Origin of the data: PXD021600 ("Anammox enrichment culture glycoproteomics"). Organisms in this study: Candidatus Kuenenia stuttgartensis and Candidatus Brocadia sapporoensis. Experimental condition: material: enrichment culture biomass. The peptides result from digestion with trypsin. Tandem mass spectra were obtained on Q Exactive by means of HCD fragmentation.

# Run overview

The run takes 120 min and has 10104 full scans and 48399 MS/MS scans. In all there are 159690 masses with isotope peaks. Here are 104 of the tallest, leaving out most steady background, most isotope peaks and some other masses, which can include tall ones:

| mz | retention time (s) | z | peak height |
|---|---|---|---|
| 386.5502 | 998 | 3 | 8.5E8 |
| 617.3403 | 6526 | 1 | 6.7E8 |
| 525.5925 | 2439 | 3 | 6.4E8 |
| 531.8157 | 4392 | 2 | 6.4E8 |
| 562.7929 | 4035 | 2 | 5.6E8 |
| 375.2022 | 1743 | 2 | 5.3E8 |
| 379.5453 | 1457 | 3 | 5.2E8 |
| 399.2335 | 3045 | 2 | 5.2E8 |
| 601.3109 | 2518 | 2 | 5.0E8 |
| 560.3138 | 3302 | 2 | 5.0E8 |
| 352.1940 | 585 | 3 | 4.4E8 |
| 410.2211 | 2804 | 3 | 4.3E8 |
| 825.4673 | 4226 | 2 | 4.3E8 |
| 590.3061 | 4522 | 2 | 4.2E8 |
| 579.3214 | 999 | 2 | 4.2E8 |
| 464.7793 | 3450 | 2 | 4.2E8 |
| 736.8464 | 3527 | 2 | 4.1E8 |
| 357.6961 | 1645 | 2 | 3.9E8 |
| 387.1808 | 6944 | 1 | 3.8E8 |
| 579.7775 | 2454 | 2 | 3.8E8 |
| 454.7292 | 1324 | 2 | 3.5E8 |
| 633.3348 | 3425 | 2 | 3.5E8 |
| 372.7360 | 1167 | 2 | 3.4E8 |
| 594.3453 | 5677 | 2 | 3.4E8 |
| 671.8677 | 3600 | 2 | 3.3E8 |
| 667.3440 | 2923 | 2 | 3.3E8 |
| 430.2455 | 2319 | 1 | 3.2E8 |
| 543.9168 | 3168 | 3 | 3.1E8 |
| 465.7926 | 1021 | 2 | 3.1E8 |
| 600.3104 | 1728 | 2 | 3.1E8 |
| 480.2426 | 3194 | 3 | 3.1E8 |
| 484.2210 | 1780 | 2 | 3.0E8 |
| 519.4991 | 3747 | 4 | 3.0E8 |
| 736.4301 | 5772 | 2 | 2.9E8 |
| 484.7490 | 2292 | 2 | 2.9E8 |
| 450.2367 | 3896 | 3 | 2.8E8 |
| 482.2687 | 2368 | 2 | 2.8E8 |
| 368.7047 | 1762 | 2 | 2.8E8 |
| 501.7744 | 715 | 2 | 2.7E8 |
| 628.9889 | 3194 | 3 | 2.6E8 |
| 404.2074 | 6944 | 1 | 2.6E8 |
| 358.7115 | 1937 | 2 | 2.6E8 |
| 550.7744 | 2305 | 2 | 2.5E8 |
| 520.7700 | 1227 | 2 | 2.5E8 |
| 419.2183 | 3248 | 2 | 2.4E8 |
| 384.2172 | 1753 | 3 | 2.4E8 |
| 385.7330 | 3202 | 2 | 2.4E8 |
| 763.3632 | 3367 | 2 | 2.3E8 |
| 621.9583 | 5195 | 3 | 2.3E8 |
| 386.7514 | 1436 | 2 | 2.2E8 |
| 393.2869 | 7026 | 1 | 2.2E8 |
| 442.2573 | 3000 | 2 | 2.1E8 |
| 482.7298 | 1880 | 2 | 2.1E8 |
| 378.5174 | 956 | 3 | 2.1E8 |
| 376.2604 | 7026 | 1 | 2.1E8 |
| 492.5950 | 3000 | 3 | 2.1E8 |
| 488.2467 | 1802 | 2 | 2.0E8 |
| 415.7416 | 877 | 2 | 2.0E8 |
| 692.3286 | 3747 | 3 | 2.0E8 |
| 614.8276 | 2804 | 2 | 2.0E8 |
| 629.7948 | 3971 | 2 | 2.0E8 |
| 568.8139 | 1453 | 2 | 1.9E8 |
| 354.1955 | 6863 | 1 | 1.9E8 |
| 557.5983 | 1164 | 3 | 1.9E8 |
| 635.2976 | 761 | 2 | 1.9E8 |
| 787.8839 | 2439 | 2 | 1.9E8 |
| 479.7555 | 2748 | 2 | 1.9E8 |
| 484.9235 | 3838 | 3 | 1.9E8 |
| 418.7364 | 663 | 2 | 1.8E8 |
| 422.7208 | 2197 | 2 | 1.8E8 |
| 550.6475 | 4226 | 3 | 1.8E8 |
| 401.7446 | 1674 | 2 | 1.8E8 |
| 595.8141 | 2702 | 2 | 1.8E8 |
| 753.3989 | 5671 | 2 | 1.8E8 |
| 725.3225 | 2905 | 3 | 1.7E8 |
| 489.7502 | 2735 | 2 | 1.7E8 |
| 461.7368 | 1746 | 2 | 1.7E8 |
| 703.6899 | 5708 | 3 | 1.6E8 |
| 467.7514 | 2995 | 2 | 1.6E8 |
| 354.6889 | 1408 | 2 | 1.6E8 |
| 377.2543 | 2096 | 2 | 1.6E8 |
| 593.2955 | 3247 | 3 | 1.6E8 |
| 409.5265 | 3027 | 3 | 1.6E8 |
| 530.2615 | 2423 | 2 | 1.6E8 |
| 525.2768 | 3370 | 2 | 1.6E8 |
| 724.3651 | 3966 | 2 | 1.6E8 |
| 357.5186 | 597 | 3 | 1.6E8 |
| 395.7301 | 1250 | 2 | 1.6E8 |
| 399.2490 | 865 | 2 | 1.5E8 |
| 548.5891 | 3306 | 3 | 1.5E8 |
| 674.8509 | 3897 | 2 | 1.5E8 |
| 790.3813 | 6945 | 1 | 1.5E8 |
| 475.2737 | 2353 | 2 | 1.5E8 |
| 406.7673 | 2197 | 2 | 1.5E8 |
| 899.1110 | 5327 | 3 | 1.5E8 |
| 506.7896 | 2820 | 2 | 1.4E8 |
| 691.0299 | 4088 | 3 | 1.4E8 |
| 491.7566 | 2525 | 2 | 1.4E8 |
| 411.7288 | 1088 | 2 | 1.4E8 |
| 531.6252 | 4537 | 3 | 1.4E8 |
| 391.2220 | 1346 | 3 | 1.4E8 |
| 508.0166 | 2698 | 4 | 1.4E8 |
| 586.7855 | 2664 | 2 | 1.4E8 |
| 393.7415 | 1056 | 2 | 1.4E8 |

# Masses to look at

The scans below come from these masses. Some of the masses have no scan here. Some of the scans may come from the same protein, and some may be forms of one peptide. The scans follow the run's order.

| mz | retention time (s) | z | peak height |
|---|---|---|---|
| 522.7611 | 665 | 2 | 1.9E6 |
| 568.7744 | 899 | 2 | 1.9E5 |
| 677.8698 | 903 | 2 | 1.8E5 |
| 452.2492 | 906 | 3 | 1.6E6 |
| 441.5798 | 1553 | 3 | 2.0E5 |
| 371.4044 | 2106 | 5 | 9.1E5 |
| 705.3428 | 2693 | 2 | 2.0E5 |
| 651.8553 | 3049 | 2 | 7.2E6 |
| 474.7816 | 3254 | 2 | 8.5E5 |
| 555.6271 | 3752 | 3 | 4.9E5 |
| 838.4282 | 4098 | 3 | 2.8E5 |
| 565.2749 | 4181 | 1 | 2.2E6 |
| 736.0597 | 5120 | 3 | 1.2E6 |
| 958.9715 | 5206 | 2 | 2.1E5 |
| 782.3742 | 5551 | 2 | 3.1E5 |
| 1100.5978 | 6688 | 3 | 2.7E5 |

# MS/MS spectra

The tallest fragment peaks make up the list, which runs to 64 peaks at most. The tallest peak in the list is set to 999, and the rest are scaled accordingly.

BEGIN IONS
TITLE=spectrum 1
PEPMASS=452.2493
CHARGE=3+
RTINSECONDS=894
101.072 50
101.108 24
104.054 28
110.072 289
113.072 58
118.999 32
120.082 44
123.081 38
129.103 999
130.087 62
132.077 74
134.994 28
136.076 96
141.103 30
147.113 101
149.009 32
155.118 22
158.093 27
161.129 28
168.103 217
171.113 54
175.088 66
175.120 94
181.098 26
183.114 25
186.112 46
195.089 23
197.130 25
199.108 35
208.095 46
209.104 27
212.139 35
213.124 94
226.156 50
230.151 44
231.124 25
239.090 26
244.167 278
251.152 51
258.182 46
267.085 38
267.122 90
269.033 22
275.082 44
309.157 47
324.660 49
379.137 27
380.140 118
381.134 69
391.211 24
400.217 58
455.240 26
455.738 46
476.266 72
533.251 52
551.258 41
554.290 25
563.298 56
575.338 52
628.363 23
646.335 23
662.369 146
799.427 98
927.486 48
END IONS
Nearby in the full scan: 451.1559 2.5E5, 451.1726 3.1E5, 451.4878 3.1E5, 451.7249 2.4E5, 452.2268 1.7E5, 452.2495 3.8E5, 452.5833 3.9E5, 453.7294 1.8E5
Fragment annotation: 175.120 y1 +R, 476.266 y4 +GML, 575.338 y5 +V, 662.369 y6 +S, 799.427 y7 +H, 400.217 y7^2, 927.486 y8 +Q, 563.298 y10^2 +PT, 230.151 b2 +TK, 158.093 y1-17, 391.211 y7-18^2, 455.240 y8-18^2, 455.738 y8-17^2, 554.290 y10-18^2, 212.139 b2-18, 213.124 b2-17, 551.258 internal PTQHS, 101.072 imm(Q), 101.108 imm(K), 104.054 imm(M), 110.072 imm(H)
Plausible peptides: {"TKPTQHSVGMLR": 0.98}
Source protein: CTP synthase (pyrG, A0A6G7GKA3, Kuenenia stuttgartiensis)

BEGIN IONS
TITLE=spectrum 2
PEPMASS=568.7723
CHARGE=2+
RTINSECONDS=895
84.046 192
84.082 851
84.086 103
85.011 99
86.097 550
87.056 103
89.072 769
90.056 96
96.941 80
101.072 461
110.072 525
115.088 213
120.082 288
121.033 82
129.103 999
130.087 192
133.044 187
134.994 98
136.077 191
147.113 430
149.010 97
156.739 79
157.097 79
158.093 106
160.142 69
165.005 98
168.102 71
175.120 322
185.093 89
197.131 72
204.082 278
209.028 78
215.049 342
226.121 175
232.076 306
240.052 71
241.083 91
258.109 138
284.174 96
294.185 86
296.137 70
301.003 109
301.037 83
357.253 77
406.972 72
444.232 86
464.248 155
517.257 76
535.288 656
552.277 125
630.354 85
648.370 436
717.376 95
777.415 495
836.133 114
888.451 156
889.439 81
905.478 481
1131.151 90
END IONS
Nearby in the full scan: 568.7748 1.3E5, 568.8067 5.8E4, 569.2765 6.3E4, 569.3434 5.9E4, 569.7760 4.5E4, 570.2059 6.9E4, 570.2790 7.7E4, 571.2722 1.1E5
Fragment annotation: 175.120 y1 +R, 464.248 y4 +STT, 535.288 y5 +A, 648.370 y6 +I, 777.415 y7 +E, 905.478 y8 +Q, 232.076 b2 +AC[Carbamidomethyl], 158.093 y1-17, 630.354 y6-18, 888.451 y8-17, 444.232 y8-18^2, 204.082 a2, 84.046 imm(E-18), 86.097 imm(L/I), 101.072 imm(Q), 133.044 imm(C(cam))
Plausible peptides: {"AC[Carbamidomethyl]QEIASTTR": 0.98}
Source protein: Polymerase/histidinol phosphatase N-terminal domain-containing protein (KsCSTR_37310, Q1Q691, Kuenenia stuttgartiensis)

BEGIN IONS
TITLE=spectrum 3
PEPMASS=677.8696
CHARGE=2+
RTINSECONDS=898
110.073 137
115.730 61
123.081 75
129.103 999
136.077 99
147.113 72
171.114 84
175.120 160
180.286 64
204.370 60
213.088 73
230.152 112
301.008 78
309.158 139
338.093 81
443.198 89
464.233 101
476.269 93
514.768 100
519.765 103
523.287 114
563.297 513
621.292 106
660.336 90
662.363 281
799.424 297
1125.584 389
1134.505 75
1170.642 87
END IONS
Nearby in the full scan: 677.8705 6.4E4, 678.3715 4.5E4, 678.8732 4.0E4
The same neutral mass as scan 1, at another charge and at about the same time. Shared peaks include that scan's b2, y1, y4, y6, y7 and y10^2.
Fragment annotation: 175.120 y1 +R, 476.269 y4 +GML, 662.363 y6 +SV, 799.424 y7 +H, 514.768 y9^2 +TQ, 1125.584 y10 +P, 563.297 y10^2, 230.152 b2 +TK, 110.073 imm(H)
Plausible peptides: {"TKPTQHSVGMLR": 0.99}
Source protein: CTP synthase (pyrG, A0A6G7GKA3, Kuenenia stuttgartiensis)

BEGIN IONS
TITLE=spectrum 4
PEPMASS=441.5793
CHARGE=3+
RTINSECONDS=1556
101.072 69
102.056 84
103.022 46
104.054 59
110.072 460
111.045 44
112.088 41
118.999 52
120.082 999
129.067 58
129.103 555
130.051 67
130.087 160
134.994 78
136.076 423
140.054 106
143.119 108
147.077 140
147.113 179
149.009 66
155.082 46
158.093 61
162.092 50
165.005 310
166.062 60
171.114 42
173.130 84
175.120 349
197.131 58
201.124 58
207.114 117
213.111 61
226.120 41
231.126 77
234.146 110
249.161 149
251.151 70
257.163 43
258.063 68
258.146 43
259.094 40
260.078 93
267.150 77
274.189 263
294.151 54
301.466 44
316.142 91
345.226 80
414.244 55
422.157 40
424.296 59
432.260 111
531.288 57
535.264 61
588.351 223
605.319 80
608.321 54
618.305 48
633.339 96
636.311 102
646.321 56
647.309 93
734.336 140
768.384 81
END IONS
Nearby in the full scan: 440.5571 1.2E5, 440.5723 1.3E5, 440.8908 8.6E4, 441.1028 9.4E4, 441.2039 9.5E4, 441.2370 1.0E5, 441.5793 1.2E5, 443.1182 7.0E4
Fragment annotation: 175.120 y1 +R, 274.189 y2 +V, 345.226 y3 +A, 432.260 y4 +S, 588.351 y6 +GV, 535.264 b4, 636.311 b5 +T, 158.093 y1-17, 257.163 y2-17, 414.244 y4-18, 618.305 b5-18, 608.321 a5, 258.146 internal TVG, 112.088 imm(R-17), 136.076 imm(Y)
Plausible peptides: {"RYTNTVGVSAVR": 0.98}
Source protein: Restriction endonuclease type IV Mrr domain-containing protein (KSMBR1_1613, Q1PZU8, Kuenenia stuttgartiensis)

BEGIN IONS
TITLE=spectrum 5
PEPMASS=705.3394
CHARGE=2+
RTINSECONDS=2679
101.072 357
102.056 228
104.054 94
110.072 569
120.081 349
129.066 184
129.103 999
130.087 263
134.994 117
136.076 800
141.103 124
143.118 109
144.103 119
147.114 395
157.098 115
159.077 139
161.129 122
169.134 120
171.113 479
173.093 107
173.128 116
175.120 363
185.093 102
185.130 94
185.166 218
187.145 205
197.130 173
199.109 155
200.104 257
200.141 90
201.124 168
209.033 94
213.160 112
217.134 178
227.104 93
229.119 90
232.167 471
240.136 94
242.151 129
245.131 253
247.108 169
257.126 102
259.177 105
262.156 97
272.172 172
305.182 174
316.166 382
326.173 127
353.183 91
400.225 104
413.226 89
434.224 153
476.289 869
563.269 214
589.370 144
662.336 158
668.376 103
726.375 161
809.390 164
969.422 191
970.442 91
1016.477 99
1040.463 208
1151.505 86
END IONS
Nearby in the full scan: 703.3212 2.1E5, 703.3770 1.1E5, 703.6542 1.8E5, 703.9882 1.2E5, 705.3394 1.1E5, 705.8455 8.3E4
Fragment annotation: 147.114 y1 +K, 305.182 y3 +GT, 434.224 y4 +E, 563.269 y5 +E, 662.336 y6 +V, 969.422 y8 +C[Carbamidomethyl]F, 1040.463 y9 +A, 171.113 b2 +LG, 242.151 b3 +A, 129.103 y1-18, 130.087 y1-17, 1151.505 y10-17, 353.183 b4-17, 143.118 a2, 257.126 internal GAQ, 101.072 imm(Q), 102.056 imm(E), 120.081 imm(F)
Plausible peptides: {"LGAQAC[Carbamidomethyl]FVEEGTK": 0.90}
Source protein: CTP synthase (pyrG, A0A6G7GKA3, Kuenenia stuttgartiensis)

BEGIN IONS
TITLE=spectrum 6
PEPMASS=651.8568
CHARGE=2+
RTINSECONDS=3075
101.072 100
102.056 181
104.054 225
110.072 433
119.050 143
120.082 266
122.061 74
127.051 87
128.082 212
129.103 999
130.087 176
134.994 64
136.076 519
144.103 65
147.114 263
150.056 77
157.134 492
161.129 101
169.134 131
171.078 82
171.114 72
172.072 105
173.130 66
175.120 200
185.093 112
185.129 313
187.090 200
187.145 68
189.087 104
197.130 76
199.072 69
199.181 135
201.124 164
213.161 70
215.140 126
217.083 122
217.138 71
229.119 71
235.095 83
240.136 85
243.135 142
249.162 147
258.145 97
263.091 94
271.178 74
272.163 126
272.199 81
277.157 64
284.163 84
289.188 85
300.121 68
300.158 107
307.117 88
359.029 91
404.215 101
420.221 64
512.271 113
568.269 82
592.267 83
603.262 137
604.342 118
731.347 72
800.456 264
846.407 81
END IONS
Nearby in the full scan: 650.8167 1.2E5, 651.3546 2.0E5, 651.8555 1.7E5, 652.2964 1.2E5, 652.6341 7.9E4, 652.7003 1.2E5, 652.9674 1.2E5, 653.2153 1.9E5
Fragment annotation: nothing assigned
Plausible peptides: not identified

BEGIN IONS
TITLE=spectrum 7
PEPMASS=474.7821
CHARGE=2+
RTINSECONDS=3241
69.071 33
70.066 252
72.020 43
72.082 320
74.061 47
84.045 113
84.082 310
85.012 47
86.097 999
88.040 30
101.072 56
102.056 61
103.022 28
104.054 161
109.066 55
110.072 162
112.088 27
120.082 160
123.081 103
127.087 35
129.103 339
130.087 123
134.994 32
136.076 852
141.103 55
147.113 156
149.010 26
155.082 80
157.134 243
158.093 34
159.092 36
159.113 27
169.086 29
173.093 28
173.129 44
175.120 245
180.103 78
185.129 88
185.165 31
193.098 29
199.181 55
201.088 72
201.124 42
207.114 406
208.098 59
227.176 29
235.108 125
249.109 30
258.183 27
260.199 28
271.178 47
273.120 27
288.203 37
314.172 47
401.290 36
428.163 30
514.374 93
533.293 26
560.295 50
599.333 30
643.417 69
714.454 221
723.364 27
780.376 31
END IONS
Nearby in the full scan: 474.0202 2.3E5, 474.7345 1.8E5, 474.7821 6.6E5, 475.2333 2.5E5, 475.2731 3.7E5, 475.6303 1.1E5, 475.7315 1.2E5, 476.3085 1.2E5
Fragment annotation: 175.120 y1 +R, 288.203 y2 +I, 401.290 y3 +I, 514.374 y4 +L, 643.417 y5 +E, 714.454 y6 +A, 235.108 b2 +AY, 158.093 y1-17, 271.178 y2-17, 207.114 a2, 173.093 internal AE-28, 199.181 internal LI-28, 201.088 internal AE, 227.176 internal LI, 314.172 internal AEL, 84.045 imm(E-18), 86.097 imm(L/I), 102.056 imm(E), 112.088 imm(R-17), 136.076 imm(Y)
Plausible peptides: {"AYAELIIR": 0.99}
Source protein: Polymerase/histidinol phosphatase N-terminal domain-containing protein (KsCSTR_37310, Q1Q691, Kuenenia stuttgartiensis)

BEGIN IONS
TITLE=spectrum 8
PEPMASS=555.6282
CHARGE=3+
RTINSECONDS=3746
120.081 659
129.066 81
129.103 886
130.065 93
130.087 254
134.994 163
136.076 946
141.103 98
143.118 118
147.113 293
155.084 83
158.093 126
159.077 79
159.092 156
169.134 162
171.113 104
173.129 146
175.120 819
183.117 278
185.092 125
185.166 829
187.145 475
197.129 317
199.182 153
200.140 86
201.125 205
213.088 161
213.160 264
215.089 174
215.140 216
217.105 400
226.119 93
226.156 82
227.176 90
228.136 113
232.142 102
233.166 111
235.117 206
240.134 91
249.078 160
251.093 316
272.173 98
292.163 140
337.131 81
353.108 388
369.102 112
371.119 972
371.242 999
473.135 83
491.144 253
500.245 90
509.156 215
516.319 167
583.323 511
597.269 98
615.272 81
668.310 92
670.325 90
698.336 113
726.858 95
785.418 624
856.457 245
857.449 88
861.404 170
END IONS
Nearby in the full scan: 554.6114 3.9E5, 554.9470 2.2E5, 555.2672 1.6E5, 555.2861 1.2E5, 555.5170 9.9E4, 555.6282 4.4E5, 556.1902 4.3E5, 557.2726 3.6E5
Fragment annotation: 175.120 y1 +R, 516.319 y4 +LLD, 785.418 y7 +PGD, 856.457 y8 +A, 670.325 y13^2, 726.858 y14^2 +I, 213.160 b2 +LV, 158.093 y1-17, 185.166 a2, 226.119 internal APG
Plausible peptides: {"LVIGSDSHAPGDLLDR": 0.85}
Source protein: Polymerase/histidinol phosphatase N-terminal domain-containing protein (KsCSTR_37310, Q1Q691, Kuenenia stuttgartiensis)

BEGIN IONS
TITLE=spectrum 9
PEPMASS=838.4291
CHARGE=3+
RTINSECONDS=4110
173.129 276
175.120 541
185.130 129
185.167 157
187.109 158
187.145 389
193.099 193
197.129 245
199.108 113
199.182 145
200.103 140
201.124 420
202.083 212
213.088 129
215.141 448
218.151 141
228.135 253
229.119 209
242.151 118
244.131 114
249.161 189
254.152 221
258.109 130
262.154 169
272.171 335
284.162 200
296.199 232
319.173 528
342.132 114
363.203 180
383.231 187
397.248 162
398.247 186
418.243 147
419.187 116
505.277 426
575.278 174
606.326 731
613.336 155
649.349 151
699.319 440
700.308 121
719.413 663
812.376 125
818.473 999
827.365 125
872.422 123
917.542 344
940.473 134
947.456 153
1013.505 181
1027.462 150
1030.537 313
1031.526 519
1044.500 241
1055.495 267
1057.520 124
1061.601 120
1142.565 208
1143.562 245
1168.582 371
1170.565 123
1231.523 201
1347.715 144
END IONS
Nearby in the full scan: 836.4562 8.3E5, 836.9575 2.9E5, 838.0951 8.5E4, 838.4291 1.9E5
Fragment annotation: nothing assigned
Plausible peptides: unknown

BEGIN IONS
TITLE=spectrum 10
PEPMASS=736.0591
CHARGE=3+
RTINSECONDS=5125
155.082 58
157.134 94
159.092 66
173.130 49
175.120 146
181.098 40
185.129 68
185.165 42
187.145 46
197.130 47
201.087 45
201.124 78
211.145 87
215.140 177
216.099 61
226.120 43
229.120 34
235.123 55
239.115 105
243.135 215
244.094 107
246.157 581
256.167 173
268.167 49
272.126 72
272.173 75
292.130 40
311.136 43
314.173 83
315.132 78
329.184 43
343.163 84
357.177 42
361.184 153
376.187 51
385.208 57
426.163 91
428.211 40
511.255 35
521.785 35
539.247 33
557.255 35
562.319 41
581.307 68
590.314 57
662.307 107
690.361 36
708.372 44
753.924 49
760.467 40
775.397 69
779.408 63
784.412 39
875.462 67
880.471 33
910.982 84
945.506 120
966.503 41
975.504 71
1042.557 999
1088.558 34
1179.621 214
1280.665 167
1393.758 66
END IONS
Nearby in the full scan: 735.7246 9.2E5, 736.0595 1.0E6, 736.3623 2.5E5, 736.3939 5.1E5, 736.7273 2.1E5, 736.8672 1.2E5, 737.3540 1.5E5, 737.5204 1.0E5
Fragment annotation: 175.120 y1 +R, 246.157 y2 +A, 361.184 y3 +D, 181.098 y3^2, 662.307 y6 +SVD, 775.397 y7 +I, 945.506 y9 +GL, 1042.557 y10 +P, 521.785 y10^2, 1179.621 y11 +H, 590.314 y11^2, 1280.665 y12 +T, 1393.758 y13 +L, 753.924 y14^2 +I, 875.462 y17^2 +GAD, 910.982 y18^2 +A, 975.504 y19^2 +E, 256.167 b3 +AAI, 385.208 b4 +E, 581.307 y11-18^2, 966.503 y19-18^2, 155.082 internal PG, 157.134 internal AI-28, 173.130 internal IS-28, 185.129 internal AI, 187.145 internal LT-28, 197.130 internal LT-18, 201.087 internal EA, 201.124 internal IS, 215.140 internal LT, 229.120 internal DI, 239.115 internal TH, 243.135 internal IE, 244.094 internal GAD, 268.167 internal PGL, 314.173 internal AIE, 315.132 internal AGAD, 357.177 internal GADI
Plausible peptides: {"AAIEAGADILTHPGLISVDDAR picked at isotope +1": 0.99}
Source protein: Polymerase/histidinol phosphatase N-terminal domain-containing protein (KsCSTR_37310, Q1Q691, Kuenenia stuttgartiensis)

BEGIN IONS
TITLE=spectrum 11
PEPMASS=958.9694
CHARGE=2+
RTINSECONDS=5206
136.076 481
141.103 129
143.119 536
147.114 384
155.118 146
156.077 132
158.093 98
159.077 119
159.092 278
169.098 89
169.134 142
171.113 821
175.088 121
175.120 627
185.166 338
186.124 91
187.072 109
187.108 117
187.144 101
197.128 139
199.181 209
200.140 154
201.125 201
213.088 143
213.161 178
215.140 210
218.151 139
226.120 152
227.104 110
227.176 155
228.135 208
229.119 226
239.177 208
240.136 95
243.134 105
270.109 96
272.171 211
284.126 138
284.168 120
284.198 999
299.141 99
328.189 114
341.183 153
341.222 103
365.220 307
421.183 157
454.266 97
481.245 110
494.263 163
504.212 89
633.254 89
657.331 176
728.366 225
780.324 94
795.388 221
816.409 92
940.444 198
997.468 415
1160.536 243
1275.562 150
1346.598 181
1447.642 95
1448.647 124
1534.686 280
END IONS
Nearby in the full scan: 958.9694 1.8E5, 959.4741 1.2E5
Fragment annotation: 147.114 y1 +K, 218.151 y2 +A, 365.220 y3 +F, 494.263 y4 +E, 657.331 y5 +Y, 728.366 y6 +A, 940.444 y8 +PD, 997.468 y9 +G, 1160.536 y10 +Y, 1275.562 y11 +D, 1346.598 y12 +A, 1447.642 y13 +T, 1534.686 y14 +S, 171.113 b2 +GI, 284.198 b3 +L, 200.140 y2-18, 201.125 y2-17, 143.119 a2, 159.077 internal AD-28, 169.098 internal VS-18, 185.166 internal LV-28, 187.072 internal AD, 187.108 internal VS, 199.181 internal IL-28, 213.088 internal PD, 213.161 internal LV, 227.176 internal IL, 270.109 internal GPD, 284.126 internal PDA, 136.076 imm(Y), 1448.647 y13 iso1
Plausible peptides: {"GILVSTADYGPDAYEFAK": 0.99}
Source protein: Restriction endonuclease type IV Mrr domain-containing protein (KSMBR1_1613, Q1PZU8, Kuenenia stuttgartiensis)

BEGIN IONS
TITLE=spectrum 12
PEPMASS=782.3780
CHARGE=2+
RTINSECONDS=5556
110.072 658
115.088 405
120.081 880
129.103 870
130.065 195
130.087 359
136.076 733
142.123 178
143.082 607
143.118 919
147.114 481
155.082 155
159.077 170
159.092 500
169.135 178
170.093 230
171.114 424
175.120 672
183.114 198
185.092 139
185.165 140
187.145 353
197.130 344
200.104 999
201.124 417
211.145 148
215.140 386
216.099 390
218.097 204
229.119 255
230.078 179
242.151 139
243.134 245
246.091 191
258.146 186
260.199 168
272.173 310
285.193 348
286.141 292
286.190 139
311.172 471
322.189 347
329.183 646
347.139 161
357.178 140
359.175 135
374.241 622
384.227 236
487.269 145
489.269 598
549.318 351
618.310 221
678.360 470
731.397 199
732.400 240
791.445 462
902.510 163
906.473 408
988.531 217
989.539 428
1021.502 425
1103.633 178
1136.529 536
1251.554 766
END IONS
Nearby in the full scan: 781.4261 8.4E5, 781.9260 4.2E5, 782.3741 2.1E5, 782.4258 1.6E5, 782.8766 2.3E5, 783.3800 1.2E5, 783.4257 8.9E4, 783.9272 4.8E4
Fragment annotation: 175.120 y1 +R, 322.189 y2 +F, 549.318 y4 +NI, 678.360 y5 +E, 791.445 y6 +I, 906.473 y7 +D, 1021.502 y8 +D, 1136.529 y9 +D, 1251.554 y10 +D, 143.082 b2 +AA, 200.104 b3 +G, 115.088 a2, 242.151 internal AGL, 286.141 internal GLD, 357.178 internal IEN, 120.081 imm(F)
Plausible peptides: {"AAGLDDDDIENIFR": 0.90}
Source protein: Polymerase/histidinol phosphatase N-terminal domain-containing protein (KsCSTR_37310, Q1Q691, Kuenenia stuttgartiensis)

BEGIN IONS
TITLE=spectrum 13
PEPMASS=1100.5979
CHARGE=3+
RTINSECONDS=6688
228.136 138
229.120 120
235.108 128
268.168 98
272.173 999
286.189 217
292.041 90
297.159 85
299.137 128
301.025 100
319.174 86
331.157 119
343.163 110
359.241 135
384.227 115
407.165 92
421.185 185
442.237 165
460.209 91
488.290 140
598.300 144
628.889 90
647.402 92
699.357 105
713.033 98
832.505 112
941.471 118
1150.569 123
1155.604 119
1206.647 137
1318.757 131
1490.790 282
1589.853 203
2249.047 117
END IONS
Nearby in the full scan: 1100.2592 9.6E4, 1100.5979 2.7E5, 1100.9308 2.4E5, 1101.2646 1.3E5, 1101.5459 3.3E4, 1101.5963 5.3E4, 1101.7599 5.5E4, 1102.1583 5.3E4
Fragment annotation: 359.241 y3 +AIR, 488.290 y4 +E, 1318.757 y11, 1490.790 y13 +GD, 1589.853 y14 +V, 941.471 b9, 1155.604 b23^2, 228.136 internal IGG
Plausible peptides: {"KLDGPDTDVVISEIGGIVGDIESQLFLEAIR picked at isotope +1": 0.60}
Source protein: CTP synthase (pyrG, A0A6G7GKA3, Kuenenia stuttgartiensis), if the peptide is right

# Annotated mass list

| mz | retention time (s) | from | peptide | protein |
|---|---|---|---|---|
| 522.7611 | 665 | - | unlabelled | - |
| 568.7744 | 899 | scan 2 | AC[Carbamidomethyl]QEIASTTR | Polymerase/histidinol phosphatase N-terminal domain-containing protein (Q1Q691) |
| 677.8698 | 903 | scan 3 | TKPTQHSVGMLR | pyrG |
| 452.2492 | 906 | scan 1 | TKPTQHSVGMLR | pyrG |
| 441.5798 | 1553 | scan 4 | RYTNTVGVSAVR | Restriction endonuclease type IV Mrr domain-containing protein (Q1PZU8) |
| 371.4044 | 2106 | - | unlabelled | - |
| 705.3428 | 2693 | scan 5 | LGAQAC[Carbamidomethyl]FVEEGTK | pyrG |
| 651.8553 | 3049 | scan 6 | unlabelled | - |
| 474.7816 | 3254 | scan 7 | AYAELIIR | Polymerase/histidinol phosphatase N-terminal domain-containing protein (Q1Q691) |
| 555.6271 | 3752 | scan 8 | LVIGSDSHAPGDLLDR | Polymerase/histidinol phosphatase N-terminal domain-containing protein (Q1Q691) |
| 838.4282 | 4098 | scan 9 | unlabelled | - |
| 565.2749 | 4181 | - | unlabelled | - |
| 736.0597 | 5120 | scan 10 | AAIEAGADILTHPGLISVDDAR picked at isotope +1 | Polymerase/histidinol phosphatase N-terminal domain-containing protein (Q1Q691) |
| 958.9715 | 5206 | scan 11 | GILVSTADYGPDAYEFAK | Restriction endonuclease type IV Mrr domain-containing protein (Q1PZU8) |
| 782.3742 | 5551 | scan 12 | AAGLDDDDIENIFR | Polymerase/histidinol phosphatase N-terminal domain-containing protein (Q1Q691) |
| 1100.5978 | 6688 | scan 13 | KLDGPDTDVVISEIGGIVGDIESQLFLEAIR picked at isotope +1 (uncertain) | pyrG, if the peptide is right |

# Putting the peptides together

- Scans 1, 3 and 5: 2 peptides of CTP synthase (pyrG, A0A6G7GKA3, Kuenenia stuttgartiensis). These scans cover residues 188-199 and 433-445 of its 531 residues. Scan 13 may belong here too.
- Scans 2, 7, 8, 10 and 12: 5 peptides of Polymerase/histidinol phosphatase N-terminal domain-containing protein (KsCSTR_37310, Q1Q691, Kuenenia stuttgartiensis). These scans cover residues 53-62, 112-133 and 168-205 of its 213 residues.
- Scans 4 and 11: 2 peptides of Restriction endonuclease type IV Mrr domain-containing protein (KSMBR1_1613, Q1PZU8, Kuenenia stuttgartiensis). These scans cover residues 414-425 and 439-456 of its 495 residues.